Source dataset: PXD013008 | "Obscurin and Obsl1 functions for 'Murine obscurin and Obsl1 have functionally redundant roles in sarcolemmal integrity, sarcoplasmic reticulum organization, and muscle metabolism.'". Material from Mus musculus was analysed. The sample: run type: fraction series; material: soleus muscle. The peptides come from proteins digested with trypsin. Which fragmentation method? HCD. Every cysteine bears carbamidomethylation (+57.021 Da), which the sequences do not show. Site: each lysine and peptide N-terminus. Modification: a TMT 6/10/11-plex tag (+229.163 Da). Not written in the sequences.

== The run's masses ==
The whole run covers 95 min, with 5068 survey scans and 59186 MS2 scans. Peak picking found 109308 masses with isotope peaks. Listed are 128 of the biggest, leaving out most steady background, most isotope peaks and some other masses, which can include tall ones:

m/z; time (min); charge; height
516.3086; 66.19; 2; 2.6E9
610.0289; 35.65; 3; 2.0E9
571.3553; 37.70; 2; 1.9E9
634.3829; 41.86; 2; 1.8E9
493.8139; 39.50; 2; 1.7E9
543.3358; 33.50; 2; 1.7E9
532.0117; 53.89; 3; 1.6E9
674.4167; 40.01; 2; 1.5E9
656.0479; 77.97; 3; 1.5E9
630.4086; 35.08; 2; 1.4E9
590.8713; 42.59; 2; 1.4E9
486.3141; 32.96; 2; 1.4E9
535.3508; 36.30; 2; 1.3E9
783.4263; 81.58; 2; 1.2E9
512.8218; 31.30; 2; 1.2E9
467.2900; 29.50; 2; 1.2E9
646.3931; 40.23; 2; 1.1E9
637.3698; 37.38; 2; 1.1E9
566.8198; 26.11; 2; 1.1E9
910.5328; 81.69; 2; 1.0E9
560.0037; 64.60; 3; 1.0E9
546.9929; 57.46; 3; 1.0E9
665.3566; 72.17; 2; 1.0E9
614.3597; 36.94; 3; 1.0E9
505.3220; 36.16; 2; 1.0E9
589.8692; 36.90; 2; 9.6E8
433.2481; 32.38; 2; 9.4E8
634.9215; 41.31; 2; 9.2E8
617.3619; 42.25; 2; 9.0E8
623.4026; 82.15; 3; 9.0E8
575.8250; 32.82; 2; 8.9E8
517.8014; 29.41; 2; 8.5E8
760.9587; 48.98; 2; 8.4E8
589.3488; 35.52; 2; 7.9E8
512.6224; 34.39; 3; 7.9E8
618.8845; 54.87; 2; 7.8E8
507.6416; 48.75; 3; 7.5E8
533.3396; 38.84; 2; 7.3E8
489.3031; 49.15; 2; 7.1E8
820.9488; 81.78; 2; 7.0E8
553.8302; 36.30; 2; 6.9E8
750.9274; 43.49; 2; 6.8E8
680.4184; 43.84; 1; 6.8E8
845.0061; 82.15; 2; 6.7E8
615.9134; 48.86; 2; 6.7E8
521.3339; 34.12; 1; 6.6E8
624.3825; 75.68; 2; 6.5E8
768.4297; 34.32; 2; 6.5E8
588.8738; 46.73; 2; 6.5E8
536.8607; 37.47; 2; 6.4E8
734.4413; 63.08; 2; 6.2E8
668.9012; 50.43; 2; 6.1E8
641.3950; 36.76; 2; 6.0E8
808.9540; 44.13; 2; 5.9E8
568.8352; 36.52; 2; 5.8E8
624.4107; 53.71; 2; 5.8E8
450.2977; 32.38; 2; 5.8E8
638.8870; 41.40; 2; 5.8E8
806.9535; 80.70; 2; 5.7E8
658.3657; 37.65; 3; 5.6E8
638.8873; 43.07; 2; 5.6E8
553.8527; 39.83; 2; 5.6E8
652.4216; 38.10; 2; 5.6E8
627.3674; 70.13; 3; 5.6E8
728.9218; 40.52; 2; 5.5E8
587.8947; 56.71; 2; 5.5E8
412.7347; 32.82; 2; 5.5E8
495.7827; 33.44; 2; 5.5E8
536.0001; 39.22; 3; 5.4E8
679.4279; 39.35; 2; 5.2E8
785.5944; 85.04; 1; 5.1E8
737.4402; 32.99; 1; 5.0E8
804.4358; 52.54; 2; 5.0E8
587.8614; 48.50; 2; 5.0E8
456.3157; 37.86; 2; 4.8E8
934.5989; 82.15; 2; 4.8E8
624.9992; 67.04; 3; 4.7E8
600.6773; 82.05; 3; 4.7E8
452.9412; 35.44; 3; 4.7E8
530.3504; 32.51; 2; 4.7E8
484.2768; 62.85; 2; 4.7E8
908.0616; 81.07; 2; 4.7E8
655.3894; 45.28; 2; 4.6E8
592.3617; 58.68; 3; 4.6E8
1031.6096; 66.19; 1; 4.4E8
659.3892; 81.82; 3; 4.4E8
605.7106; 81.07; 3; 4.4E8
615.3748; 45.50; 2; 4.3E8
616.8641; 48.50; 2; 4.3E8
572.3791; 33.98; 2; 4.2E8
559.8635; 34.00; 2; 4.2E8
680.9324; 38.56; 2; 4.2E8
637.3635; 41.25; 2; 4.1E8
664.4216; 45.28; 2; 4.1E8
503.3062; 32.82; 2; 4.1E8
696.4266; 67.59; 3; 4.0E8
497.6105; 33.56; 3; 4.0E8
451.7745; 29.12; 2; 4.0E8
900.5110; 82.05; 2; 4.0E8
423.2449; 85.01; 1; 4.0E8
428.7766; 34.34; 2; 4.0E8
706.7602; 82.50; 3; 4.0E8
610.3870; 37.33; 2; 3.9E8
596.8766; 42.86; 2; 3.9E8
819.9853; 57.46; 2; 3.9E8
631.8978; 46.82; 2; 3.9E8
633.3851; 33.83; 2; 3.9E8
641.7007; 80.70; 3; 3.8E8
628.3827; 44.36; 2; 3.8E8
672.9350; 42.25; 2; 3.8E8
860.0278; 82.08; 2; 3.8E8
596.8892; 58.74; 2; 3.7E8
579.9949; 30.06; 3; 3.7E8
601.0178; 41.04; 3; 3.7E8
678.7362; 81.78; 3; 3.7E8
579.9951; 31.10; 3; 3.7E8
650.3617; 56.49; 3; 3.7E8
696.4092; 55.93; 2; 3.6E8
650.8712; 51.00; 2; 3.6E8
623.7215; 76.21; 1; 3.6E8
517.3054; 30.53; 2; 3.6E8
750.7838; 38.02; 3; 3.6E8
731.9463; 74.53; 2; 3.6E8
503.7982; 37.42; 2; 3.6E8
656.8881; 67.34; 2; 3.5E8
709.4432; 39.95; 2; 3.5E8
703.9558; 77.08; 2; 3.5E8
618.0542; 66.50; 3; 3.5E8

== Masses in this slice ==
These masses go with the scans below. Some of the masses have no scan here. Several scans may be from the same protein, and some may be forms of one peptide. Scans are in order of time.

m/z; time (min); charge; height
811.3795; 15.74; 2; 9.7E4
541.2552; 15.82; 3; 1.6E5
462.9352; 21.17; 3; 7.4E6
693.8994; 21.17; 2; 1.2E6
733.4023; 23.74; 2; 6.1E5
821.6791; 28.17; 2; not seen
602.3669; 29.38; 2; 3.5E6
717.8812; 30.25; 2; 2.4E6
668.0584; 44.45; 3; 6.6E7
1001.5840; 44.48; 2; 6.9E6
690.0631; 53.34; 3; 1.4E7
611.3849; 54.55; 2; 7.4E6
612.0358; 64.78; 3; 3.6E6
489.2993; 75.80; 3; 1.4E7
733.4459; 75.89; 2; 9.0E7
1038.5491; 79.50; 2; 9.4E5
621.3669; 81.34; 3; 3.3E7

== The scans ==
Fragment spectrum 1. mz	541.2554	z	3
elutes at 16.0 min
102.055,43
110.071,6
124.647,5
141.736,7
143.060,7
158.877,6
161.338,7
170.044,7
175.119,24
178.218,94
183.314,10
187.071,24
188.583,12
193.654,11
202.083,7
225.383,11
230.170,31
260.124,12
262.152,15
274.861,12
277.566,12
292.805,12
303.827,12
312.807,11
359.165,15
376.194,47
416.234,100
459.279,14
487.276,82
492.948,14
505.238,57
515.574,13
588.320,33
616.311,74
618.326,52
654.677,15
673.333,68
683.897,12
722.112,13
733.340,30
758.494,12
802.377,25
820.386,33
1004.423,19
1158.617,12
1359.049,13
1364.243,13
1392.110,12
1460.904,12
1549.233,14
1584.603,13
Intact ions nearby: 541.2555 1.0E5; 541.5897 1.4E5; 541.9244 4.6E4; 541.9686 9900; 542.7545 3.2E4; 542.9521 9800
Possible sequences:
1. ADAEGESDLENSR | very high, 99%
Fragment annotation:
102.06 → E immonium
175.12 → y(1)
187.07 → int. DA
202.08 → int. NS
230.17 → whole tag
262.15 → y(2)
359.17 → y(3)-NH3
376.19 → y(3)
416.23 → b(2)
459.28 → a(3)
487.28 → b(3)
505.24 → y(4)
588.32 → a(4)
616.31 → b(4)
618.33 → y(5)
673.33 → b(5)
733.34 → y(6)
802.38 → b(6)
820.39 → y(7)
1004.42 → b(8)

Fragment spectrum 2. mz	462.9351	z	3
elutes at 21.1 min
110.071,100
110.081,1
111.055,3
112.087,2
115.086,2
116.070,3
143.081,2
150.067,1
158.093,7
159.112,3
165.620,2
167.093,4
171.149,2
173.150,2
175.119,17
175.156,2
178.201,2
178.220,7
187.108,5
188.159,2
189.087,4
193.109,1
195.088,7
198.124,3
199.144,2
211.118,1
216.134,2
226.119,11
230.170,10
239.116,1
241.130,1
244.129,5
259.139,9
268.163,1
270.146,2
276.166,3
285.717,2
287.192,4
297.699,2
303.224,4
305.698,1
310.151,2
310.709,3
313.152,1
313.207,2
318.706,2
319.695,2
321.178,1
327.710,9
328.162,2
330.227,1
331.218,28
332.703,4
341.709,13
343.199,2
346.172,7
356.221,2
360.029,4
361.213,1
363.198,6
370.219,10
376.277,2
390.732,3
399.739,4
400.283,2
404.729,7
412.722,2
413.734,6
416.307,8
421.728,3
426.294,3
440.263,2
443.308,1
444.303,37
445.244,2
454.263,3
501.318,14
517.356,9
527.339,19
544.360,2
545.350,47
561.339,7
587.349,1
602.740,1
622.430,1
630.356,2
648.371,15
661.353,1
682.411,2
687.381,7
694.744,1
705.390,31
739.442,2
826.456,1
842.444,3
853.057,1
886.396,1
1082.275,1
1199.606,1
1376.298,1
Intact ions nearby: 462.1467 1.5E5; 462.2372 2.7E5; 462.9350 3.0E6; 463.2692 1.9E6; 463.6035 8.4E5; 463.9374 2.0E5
Possible sequences:
1. TLTHGSVVSTR | very high, 99%
Fragment annotation:
110.07 → H immonium
112.09 → R-NH3 immonium
158.09 → y(1)-NH3
159.11 → int. SV-CO
167.09 → int. HG-CO
171.15 → int. VV-CO
175.12 → y(1)
187.11 → int. SV
189.09 → int. ST
195.09 → int. HG
199.14 → int. VV
211.12 → int. TH-CO
226.12 → int. GSV-H2O
230.17 → whole tag
239.12 → int. TH
244.13 → int. GSV
259.14 → y(2)-NH3
276.17 → y(2)
303.22 → a(1)
331.22 → b(1)
332.70 → b(4)-H2O++
341.71 → b(4)++
343.20 → int. GSVV
346.17 → y(3)-NH3
361.21 → b(5)-H2O++
363.20 → y(3)
370.22 → b(5)++
404.73 → b(6)-H2O++
412.72 → y(8)-H2O++
413.73 → b(6)++
416.31 → a(2)
421.73 → y(8)++
426.29 → b(2)-H2O
444.30 → b(2)
445.24 → y(4)-NH3
454.26 → b(7)-H2O++
517.36 → a(3)
527.34 → b(3)-H2O
545.35 → b(3)
561.34 → y(5)
630.36 → y(6)-H2O
648.37 → y(6)
682.41 → b(4)
687.38 → y(7)-H2O
705.39 → y(7)
826.46 → b(6)
842.44 → y(8)

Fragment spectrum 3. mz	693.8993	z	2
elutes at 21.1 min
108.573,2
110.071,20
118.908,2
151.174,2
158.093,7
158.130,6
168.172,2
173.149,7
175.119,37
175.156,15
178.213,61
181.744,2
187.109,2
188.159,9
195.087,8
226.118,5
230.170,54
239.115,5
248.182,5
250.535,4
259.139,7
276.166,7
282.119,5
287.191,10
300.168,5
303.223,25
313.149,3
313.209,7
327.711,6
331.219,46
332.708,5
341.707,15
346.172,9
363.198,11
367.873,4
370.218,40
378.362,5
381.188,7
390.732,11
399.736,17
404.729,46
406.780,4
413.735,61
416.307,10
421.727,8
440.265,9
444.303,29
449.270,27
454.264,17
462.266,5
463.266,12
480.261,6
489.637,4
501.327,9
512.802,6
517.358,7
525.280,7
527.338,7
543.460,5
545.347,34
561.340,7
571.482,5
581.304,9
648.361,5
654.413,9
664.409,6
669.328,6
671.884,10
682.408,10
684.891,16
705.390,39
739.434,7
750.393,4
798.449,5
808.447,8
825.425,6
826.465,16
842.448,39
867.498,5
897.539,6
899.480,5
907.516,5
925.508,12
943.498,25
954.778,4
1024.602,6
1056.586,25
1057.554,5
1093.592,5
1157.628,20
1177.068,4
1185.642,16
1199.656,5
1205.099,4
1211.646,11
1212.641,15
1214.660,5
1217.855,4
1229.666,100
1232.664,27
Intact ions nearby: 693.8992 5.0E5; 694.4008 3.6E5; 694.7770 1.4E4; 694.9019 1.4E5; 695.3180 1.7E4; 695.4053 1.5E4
Same neutral mass as scan 2, at another charge and at about the same time. Shared peaks include that scan's y(1), y(2), y(3), y(5), y(6), y(7), y(8) and y(8)++.
Possible sequences:
1. TLTHGSVVSTR | very high, 99%
Fragment annotation:
110.07 → H immonium
158.09 → y(1)-NH3
175.12 → y(1)
187.11 → int. SV
195.09 → int. HG
230.17 → whole tag
239.12 → int. TH
259.14 → y(2)-NH3
276.17 → y(2)
282.12 → int. HGS
303.22 → a(1)
331.22 → b(1)
346.17 → y(3)-NH3
363.20 → y(3)
370.22 → b(5)++
381.19 → int. HGSV
404.73 → b(6)-H2O++
413.74 → b(6)++
416.31 → a(2)
421.73 → y(8)++
444.30 → b(2)
454.26 → b(7)-H2O++
462.27 → y(4)
463.27 → b(7)++
512.80 → b(8)++
517.36 → a(3)
527.34 → b(3)-H2O
545.35 → b(3)
561.34 → y(5)
648.36 → y(6)
654.41 → a(4)
664.41 → b(4)-H2O
682.41 → b(4)
684.89 → precursor-H2O++
705.39 → y(7)
739.43 → b(5)
808.45 → b(6)-H2O
825.43 → y(8)-NH3
826.47 → b(6)
842.45 → y(8)
907.52 → b(7)-H2O
943.50 → y(9)
1024.60 → b(8)
1056.59 → y(10)

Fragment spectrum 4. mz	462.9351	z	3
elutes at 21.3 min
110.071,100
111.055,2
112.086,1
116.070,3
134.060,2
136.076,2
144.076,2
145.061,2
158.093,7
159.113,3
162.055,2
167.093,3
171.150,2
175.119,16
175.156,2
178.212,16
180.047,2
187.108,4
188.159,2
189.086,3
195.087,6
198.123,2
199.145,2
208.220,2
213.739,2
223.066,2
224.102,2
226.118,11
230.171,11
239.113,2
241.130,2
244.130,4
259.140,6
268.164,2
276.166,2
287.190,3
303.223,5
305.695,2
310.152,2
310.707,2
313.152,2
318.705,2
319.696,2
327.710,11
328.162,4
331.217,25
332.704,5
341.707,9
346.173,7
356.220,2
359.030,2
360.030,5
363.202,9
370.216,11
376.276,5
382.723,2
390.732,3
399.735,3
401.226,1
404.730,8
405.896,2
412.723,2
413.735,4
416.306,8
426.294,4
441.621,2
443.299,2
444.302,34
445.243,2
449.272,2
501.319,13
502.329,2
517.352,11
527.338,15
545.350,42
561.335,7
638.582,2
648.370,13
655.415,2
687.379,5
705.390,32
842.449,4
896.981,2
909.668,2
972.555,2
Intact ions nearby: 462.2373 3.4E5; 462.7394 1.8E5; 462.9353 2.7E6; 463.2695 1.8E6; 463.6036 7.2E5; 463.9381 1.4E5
Same precursor as scan 2 and at about the same time. Recurring here: that scan's b(6)++, y(1), y(2), y(3), y(5), y(6), y(7) and y(8).
Possible sequences:
1. TLTHGSVVSTR | very high, 99%
Fragment annotation:
110.07 → H immonium
112.09 → R-NH3 immonium
145.06 → int. GS
158.09 → y(1)-NH3
159.11 → int. SV-CO
167.09 → int. HG-CO
171.15 → int. VV-CO
175.12 → y(1)
187.11 → int. SV
189.09 → int. ST
195.09 → int. HG
199.15 → int. VV
226.12 → int. GSV-H2O
230.17 → whole tag
239.11 → int. TH
244.13 → int. GSV
259.14 → y(2)-NH3
276.17 → y(2)
303.22 → a(1)
331.22 → b(1)
332.70 → b(4)-H2O++
341.71 → b(4)++
346.17 → y(3)-NH3
363.20 → y(3)
370.22 → b(5)++
404.73 → b(6)-H2O++
412.72 → y(8)-H2O++
413.74 → b(6)++
416.31 → a(2)
426.29 → b(2)-H2O
444.30 → b(2)
445.24 → y(4)-NH3
517.35 → a(3)
527.34 → b(3)-H2O
545.35 → b(3)
561.34 → y(5)
648.37 → y(6)
687.38 → y(7)-H2O
705.39 → y(7)
842.45 → y(8)

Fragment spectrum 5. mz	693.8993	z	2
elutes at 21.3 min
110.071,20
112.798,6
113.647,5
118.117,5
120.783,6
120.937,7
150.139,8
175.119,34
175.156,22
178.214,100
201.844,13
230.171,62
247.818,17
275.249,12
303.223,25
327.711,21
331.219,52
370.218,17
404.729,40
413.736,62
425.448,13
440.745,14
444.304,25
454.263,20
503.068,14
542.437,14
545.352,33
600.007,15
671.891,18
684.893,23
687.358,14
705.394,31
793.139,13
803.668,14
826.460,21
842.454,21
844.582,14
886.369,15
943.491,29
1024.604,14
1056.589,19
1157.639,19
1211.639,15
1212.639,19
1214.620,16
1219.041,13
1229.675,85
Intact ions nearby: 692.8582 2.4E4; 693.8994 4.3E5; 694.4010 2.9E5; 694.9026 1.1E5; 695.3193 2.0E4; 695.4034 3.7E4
The same precursor as scan 3 and at about the same time. The peaks in common include scan 3's b(6), b(6)++, b(8), y(1), y(7), y(8), y(9) and y(10).
Possible sequences:
1. TLTHGSVVSTR | very high, 99%
Fragment annotation:
110.07 → H immonium
175.12 → y(1)
230.17 → whole tag
303.22 → a(1)
331.22 → b(1)
370.22 → b(5)++
404.73 → b(6)-H2O++
413.74 → b(6)++
444.30 → b(2)
454.26 → b(7)-H2O++
545.35 → b(3)
684.89 → precursor-H2O++
705.39 → y(7)
826.46 → b(6)
842.45 → y(8)
943.49 → y(9)
1024.60 → b(8)
1056.59 → y(10)

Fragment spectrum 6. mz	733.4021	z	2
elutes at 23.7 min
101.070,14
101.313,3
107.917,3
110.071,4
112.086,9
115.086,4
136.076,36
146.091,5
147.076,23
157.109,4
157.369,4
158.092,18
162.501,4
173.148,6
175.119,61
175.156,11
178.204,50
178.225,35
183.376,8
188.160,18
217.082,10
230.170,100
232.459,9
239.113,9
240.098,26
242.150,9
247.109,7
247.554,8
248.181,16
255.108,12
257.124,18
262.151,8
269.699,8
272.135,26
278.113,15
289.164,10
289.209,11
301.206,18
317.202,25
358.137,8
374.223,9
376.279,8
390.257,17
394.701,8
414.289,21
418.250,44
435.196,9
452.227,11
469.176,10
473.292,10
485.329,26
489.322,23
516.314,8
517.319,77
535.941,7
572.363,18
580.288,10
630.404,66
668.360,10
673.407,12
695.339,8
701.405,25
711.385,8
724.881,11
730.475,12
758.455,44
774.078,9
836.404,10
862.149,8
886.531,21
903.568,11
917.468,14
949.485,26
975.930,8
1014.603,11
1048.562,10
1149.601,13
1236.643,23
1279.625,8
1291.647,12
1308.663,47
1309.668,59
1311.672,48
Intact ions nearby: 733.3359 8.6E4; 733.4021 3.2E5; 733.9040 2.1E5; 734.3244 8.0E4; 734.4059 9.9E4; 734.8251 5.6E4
Possible sequences:
1. STVLQQQYNR | very high, 99%
Fragment annotation:
101.07 → Q immonium
112.09 → R-NH3 immonium
136.08 → Y immonium
157.11 → y(1)-H2O
158.09 → y(1)-NH3
175.12 → y(1)
230.17 → whole tag
272.14 → y(2)-NH3
289.16 → y(2)
289.21 → a(1)
317.20 → b(1)
390.26 → a(2)
418.25 → b(2)
435.20 → y(3)-NH3
452.23 → y(3)
489.32 → a(3)
517.32 → b(3)
580.29 → y(4)
630.40 → b(4)
724.88 → precursor-NH3++
758.46 → b(5)
836.40 → y(6)
886.53 → b(6)
949.49 → y(7)
1048.56 → y(8)
1149.60 → y(9)

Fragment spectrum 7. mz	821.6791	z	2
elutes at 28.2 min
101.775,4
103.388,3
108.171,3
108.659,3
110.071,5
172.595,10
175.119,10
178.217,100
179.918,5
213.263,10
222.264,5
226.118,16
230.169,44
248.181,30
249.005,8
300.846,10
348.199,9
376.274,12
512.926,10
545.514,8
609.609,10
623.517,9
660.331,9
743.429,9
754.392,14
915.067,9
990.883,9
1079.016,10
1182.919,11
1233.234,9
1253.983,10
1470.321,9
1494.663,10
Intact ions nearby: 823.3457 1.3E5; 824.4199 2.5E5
Possible sequences: not identified

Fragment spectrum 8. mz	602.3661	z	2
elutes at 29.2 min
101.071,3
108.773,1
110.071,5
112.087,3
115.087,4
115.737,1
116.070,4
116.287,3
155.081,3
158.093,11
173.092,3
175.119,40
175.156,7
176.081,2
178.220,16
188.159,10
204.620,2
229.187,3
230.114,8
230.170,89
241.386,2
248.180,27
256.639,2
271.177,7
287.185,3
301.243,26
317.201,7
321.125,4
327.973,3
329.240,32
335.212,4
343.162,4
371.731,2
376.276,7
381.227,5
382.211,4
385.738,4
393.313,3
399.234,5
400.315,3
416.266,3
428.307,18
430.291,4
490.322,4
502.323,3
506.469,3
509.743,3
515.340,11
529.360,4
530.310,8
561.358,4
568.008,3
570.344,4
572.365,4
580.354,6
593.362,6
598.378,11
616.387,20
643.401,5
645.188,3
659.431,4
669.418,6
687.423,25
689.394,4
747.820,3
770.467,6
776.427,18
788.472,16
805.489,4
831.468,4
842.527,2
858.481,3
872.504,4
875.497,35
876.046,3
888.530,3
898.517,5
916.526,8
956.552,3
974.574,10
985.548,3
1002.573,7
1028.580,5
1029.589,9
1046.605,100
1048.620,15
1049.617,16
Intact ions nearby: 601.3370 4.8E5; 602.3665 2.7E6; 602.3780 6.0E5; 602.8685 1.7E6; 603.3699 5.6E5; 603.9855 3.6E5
Possible sequences:
1. VVSTATQLR | very high, 99%
Fragment annotation:
101.07 → Q immonium
112.09 → R-NH3 immonium
158.09 → y(1)-NH3
175.12 → y(1)
230.17 → whole tag
271.18 → y(2)-NH3
301.24 → a(1)
329.24 → b(1)
399.23 → y(3)-NH3
400.32 → a(2)
416.27 → y(3)
428.31 → b(2)
515.34 → b(3)
570.34 → y(5)-H2O
593.36 → precursor-H2O++
598.38 → b(4)-H2O
616.39 → b(4)
659.43 → a(5)
669.42 → b(5)-H2O
687.42 → b(5)
689.39 → y(6)
770.47 → b(6)-H2O
776.43 → y(7)
788.47 → b(6)
875.50 → y(8)
888.53 → a(7)
898.52 → b(7)-H2O
916.53 → b(7)

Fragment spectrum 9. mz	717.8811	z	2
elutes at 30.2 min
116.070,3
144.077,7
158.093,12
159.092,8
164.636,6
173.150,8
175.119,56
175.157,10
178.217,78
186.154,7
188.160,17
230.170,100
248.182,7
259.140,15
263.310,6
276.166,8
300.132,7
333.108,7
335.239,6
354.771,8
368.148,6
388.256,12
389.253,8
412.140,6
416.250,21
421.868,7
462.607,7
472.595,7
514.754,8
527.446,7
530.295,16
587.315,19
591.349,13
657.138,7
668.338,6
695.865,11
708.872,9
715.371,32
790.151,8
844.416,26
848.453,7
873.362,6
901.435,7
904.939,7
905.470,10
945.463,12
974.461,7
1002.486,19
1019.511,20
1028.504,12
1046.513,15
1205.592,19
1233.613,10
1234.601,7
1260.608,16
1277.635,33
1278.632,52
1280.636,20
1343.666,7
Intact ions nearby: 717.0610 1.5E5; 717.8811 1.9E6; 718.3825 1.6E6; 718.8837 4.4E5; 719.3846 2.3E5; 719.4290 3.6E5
Possible sequences:
1. WNGQETTLTR | very high, 99%
Fragment annotation:
158.09 → y(1)-NH3
159.09 → W immonium
175.12 → y(1)
230.17 → whole tag
259.14 → y(2)-NH3
276.17 → y(2)
300.13 → int. NGQ
388.26 → a(1)
389.25 → y(3)
416.25 → b(1)
530.30 → b(2)
587.32 → b(3)
591.35 → y(5)
708.87 → precursor-H2O++
715.37 → b(4)
844.42 → b(5)
848.45 → y(7)
905.47 → y(8)
945.46 → b(6)
1002.49 → y(9)-NH3
1019.51 → y(9)
1028.50 → b(7)-H2O
1046.51 → b(7)

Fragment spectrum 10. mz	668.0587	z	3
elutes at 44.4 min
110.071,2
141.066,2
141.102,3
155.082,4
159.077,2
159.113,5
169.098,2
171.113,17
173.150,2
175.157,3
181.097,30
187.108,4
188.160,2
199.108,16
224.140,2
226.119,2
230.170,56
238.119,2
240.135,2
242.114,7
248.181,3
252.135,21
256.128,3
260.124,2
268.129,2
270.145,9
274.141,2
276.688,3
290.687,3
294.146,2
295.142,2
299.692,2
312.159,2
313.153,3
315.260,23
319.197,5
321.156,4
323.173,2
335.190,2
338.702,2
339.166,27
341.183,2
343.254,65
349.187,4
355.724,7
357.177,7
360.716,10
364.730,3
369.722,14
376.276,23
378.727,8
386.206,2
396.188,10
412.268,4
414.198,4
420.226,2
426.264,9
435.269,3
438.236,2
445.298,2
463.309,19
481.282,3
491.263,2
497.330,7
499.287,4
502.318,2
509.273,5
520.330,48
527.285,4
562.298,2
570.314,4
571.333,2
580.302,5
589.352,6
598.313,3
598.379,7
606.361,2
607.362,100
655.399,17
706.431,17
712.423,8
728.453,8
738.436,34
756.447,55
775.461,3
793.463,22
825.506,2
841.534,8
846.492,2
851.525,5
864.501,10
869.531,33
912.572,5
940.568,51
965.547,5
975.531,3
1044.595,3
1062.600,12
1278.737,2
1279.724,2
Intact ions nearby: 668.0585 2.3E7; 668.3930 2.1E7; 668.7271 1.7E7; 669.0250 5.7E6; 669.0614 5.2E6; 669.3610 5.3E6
Possible sequences:
1. IPGTGTLAPTASVSGSK | very high, 99%
Fragment annotation:
141.07 → int. GT-H2O
141.10 → int. AP-CO
155.08 → int. PG
159.08 → int. GT
159.11 → int. SV-CO
169.10 → int. AP
171.11 → int. PT-CO
181.10 → int. PT-H2O
187.11 → int. SV
199.11 → int. PT
230.17 → whole tag
238.12 → int. PGT-H2O
242.11 → int. TGT-H2O
252.14 → int. APT-H2O
256.13 → int. PGT
260.12 → int. TGT
270.15 → int. APT
274.14 → int. SVS
313.15 → int. PGTG
315.26 → a(1)
341.18 → int. APTA
343.25 → b(1)
357.18 → int. PTAS
376.28 → y(1)
414.20 → int. PGTGT
445.30 → y(2)-H2O
463.31 → y(2)
497.33 → b(3)
502.32 → y(3)-H2O
520.33 → y(3)
527.29 → int. PGTGTL
589.35 → y(4)-H2O
598.38 → b(4)
607.36 → y(4)
655.40 → b(5)
706.43 → y(5)
728.45 → a(6)
738.44 → b(6)-H2O
756.45 → b(6)
793.46 → y(6)
841.53 → a(7)
846.49 → y(7)-H2O
851.53 → b(7)-H2O
864.50 → y(7)
869.53 → b(7)
912.57 → a(8)
940.57 → b(8)
965.55 → y(8)
1044.60 → y(9)-H2O
1062.60 → y(9)
1278.74 → b(12)-H2O

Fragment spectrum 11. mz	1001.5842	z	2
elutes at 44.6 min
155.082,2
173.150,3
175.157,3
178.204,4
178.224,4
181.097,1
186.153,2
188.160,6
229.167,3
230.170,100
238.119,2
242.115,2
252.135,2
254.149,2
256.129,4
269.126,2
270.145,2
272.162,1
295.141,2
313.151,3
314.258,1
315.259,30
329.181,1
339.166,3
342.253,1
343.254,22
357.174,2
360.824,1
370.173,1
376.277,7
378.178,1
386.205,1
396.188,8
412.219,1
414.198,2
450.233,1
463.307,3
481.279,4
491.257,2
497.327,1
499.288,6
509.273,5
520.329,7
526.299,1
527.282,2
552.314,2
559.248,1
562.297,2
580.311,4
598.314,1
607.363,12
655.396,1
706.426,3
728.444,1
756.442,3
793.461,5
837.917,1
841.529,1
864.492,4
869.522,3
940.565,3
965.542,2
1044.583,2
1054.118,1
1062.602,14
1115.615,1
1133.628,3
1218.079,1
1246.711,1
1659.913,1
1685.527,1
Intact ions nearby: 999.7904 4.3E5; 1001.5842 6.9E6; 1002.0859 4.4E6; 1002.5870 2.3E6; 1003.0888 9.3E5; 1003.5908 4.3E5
The same neutral mass as scan 10, at another charge and at about the same time. Recurring here: scan 10's y(2), y(3), y(4), y(5), y(6), y(7), y(8) and y(9).
Possible sequences:
1. IPGTGTLAPTASVSGSK | very high, 99%
Fragment annotation:
230.17 → whole tag
238.12 → int. PGT-H2O
252.14 → int. APT-H2O
254.15 → int. GTL-H2O
256.13 → int. PGT
270.15 → int. APT
272.16 → int. GTL
313.15 → int. PGTG
315.26 → a(1)
343.25 → b(1)
357.17 → int. PTAS
376.28 → y(1)
414.20 → int. PGTGT
463.31 → y(2)
497.33 → b(3)
520.33 → y(3)
527.28 → int. PGTGTL
607.36 → y(4)
655.40 → b(5)
706.43 → y(5)
728.44 → a(6)
756.44 → b(6)
793.46 → y(6)
841.53 → a(7)
864.49 → y(7)
869.52 → b(7)
940.57 → b(8)
965.54 → y(8)
1044.58 → y(9)-H2O
1062.60 → y(9)
1115.62 → y(10)-H2O
1133.63 → y(10)
1246.71 → y(11)
1659.91 → y(16)

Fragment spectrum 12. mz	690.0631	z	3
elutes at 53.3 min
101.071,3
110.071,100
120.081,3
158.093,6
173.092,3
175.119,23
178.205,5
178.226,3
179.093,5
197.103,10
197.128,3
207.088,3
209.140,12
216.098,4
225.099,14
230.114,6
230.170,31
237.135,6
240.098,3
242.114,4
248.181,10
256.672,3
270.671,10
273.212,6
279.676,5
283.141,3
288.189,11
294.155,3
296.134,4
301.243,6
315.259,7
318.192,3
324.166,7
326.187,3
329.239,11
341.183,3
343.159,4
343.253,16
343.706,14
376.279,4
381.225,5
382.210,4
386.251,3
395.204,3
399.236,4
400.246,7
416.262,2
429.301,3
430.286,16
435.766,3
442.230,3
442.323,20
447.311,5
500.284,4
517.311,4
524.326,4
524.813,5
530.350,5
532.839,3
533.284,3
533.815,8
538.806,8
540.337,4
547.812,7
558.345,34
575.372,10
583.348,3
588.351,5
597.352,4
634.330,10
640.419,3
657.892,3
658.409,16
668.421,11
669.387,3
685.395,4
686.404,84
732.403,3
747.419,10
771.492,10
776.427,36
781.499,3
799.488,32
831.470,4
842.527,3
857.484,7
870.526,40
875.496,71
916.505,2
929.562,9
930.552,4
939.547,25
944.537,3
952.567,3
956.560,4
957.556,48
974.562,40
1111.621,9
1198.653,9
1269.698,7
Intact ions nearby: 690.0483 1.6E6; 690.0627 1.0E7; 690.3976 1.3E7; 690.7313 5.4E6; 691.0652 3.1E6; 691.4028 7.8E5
Relative to scan 8, this peptide measures about 864.45 Da heavier. Recurring here: that scan's y(1), y(3), y(7) and y(8).
Possible sequences:
1. LSQQIASHVVSTATQLR | very high, 99%
Fragment annotation:
101.07 → Q immonium
110.07 → H immonium
158.09 → y(1)-NH3
173.09 → int. TA
175.12 → y(1)
197.10 → int. SH-CO
207.09 → int. SH-H2O
209.14 → int. HV-CO
216.10 → int. SQ
225.10 → int. SH
230.11 → int. TQ
230.17 → whole tag
237.14 → int. HV
296.13 → int. ASH
315.26 → a(1)
324.17 → int. SHV
343.25 → b(1)
395.20 → int. ASHV
399.24 → y(3)-NH3
416.26 → y(3)
430.29 → b(2)
500.28 → y(4)-NH3
517.31 → y(4)
530.35 → a(3)
538.81 → b(8)-H2O++
540.34 → b(3)-H2O
547.81 → b(8)++
558.35 → b(3)
588.35 → y(5)
597.35 → b(9)++
658.41 → a(4)
686.40 → b(4)
732.40 → b(12)-NH3++
771.49 → a(5)
776.43 → y(7)
799.49 → b(5)
842.53 → a(6)
857.48 → y(8)-H2O
870.53 → b(6)
875.50 → y(8)
929.56 → a(7)
939.55 → b(7)-H2O
956.56 → y(9)-H2O
957.56 → b(7)
974.56 → y(9)
1111.62 → y(10)
1198.65 → y(11)
1269.70 → y(12)

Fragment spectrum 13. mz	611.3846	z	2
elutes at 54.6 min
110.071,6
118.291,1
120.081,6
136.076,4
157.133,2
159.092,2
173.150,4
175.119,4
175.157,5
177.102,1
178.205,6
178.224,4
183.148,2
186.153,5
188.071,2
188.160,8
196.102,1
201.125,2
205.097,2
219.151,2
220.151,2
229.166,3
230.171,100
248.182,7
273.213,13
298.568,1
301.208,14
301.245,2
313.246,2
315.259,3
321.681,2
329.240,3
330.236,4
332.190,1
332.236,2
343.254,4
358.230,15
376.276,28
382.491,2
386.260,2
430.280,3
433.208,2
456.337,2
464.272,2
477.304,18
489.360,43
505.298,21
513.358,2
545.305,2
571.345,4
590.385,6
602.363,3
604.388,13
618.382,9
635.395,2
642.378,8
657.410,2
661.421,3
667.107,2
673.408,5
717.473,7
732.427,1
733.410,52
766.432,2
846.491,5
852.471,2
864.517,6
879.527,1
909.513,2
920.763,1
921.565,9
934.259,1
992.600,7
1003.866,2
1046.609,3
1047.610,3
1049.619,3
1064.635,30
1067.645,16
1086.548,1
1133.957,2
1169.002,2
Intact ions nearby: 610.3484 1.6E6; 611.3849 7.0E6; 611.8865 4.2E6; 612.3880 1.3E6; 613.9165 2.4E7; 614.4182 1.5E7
Possible sequences:
1. AGFLDLK | very high, 99%
Fragment annotation:
120.08 → F immonium
177.10 → int. GF-CO
205.10 → int. GF
230.17 → whole tag
273.21 → a(1)
301.21 → b(1)
330.24 → a(2)
358.23 → b(2)
376.28 → y(1)
433.21 → int. GFLD
477.30 → a(3)
489.36 → y(2)
505.30 → b(3)
590.39 → a(4)
604.39 → y(3)
618.38 → b(4)
717.47 → y(4)
733.41 → b(5)
846.49 → b(6)
921.57 → y(6)

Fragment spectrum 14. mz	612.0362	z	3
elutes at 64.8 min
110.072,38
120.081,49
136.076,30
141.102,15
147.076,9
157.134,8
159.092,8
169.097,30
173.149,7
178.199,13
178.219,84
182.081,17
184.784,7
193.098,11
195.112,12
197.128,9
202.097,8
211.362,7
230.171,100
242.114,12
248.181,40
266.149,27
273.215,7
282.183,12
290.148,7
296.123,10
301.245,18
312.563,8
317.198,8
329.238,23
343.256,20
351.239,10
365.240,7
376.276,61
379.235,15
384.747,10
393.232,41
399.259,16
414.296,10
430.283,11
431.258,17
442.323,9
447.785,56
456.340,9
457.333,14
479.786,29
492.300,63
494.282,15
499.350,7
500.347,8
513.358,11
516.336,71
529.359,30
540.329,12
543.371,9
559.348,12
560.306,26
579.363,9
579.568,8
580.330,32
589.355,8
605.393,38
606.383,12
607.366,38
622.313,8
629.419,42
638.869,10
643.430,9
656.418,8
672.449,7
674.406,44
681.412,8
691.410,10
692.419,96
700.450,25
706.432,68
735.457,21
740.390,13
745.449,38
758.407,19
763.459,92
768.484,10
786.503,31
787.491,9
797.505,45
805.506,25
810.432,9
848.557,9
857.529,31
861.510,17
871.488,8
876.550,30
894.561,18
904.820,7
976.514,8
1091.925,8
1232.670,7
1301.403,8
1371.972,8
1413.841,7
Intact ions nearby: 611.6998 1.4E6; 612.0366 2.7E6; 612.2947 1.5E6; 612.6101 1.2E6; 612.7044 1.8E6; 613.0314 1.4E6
Possible sequences:
1. YVISAIPPALGM(ox)K | very high, 99%
Fragment annotation:
136.08 → Y immonium
230.17 → whole tag
266.15 → int. PPA
282.18 → int. AIP
365.24 → a(1)
376.28 → y(1)
379.24 → int. AIPP
393.23 → b(1)
399.26 → y(6)-CH4SO++
431.26 → y(6)++
447.79 → y(7)-CH4SO++
479.79 → y(7)++
492.30 → b(2)
516.34 → y(3)-CH4SO
580.33 → y(3)
605.39 → b(3)
629.42 → y(4)-CH4SO
674.41 → b(4)-H2O
692.42 → b(4)
735.46 → a(5)
745.45 → b(5)-H2O
763.46 → b(5)
797.51 → y(6)-CH4SO
861.51 → y(6)
876.55 → b(6)
894.56 → y(7)-CH4SO

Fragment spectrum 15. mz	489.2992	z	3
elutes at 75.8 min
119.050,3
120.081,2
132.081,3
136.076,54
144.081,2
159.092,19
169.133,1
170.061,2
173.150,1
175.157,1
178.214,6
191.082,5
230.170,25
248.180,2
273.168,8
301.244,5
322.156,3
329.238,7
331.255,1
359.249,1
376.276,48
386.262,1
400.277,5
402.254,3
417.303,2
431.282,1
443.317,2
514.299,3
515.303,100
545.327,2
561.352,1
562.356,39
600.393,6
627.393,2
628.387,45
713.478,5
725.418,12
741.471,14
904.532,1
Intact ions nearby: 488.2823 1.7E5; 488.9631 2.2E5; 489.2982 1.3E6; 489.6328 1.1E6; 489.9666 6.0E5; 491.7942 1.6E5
Possible sequences:
1. VADLLYWK | very high, 99%
Fragment annotation:
136.08 → Y immonium
159.09 → W immonium
230.17 → whole tag
273.17 → y(2)-NH3++
301.24 → a(1)
329.24 → b(1)
359.25 → y(1)-NH3
376.28 → y(1)
400.28 → b(2)
515.30 → b(3)
545.33 → y(2)-NH3
562.36 → y(2)
600.39 → a(4)
628.39 → b(4)
713.48 → a(5)
725.42 → y(3)
741.47 → b(5)
904.53 → b(6)

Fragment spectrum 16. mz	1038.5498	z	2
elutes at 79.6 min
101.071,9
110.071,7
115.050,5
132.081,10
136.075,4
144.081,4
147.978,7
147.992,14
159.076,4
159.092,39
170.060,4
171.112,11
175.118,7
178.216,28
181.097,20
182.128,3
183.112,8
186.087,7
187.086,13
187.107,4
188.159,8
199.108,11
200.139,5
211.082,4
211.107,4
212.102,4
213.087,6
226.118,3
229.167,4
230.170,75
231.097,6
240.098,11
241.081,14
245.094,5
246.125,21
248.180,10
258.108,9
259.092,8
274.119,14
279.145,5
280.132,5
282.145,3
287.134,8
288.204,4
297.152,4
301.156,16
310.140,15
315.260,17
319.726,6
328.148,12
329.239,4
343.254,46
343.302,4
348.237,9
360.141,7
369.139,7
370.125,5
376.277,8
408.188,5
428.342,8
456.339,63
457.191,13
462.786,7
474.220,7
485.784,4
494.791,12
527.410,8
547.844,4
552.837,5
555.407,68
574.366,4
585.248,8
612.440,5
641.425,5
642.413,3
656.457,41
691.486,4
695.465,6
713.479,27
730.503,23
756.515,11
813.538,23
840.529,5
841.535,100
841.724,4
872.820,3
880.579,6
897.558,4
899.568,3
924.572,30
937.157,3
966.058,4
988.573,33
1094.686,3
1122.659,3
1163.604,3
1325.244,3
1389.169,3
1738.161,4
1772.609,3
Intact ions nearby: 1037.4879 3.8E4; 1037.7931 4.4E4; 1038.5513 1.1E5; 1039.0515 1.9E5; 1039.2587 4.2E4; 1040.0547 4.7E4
Possible sequences: none found

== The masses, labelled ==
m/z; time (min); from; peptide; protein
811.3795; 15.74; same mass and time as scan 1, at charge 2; ADAEGESDLENSR; Tln1
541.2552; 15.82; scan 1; ADAEGESDLENSR; Tln1
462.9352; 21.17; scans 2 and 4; TLTHGSVVSTR; Fabp3
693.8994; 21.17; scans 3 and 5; TLTHGSVVSTR; Fabp3
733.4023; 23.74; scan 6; STVLQQQYNR; Tln1
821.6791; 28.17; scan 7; not assigned; -
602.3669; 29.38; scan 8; VVSTATQLR; Rtn2
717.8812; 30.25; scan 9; WNGQETTLTR; Fabp3
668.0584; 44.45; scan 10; IPGTGTLAPTASVSGSK; Rtn2
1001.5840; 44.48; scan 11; IPGTGTLAPTASVSGSK; Rtn2
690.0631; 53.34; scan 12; LSQQIASHVVSTATQLR; Rtn2
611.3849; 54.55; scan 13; AGFLDLK; Tln1
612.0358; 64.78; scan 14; YVISAIPPALGM(ox)K; Maob
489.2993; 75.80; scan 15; VADLLYWK; Rtn2
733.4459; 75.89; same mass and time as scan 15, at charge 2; VADLLYWK; Rtn2
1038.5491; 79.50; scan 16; not assigned; -
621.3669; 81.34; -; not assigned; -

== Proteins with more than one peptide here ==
- Scans 1, 6 and 13: 3 peptides of Talin-1 (Tln1, P26039). These scans cover residues 257-263, 429-438 and 842-854 of its 2541 residues.
- Scans 2, 3, 4, 5 and 9: 2 peptides of Fatty acid-binding protein, heart (Fabp3, P11404). These scans cover residues 98-107 and 117-127 of its 133 residues.
- Scans 8, 10, 11, 12 and 15: 4 peptides of Reticulon-2 (Rtn2, O70622). These scans cover residues 272-279, 358-374 and 451-467 of its 471 residues.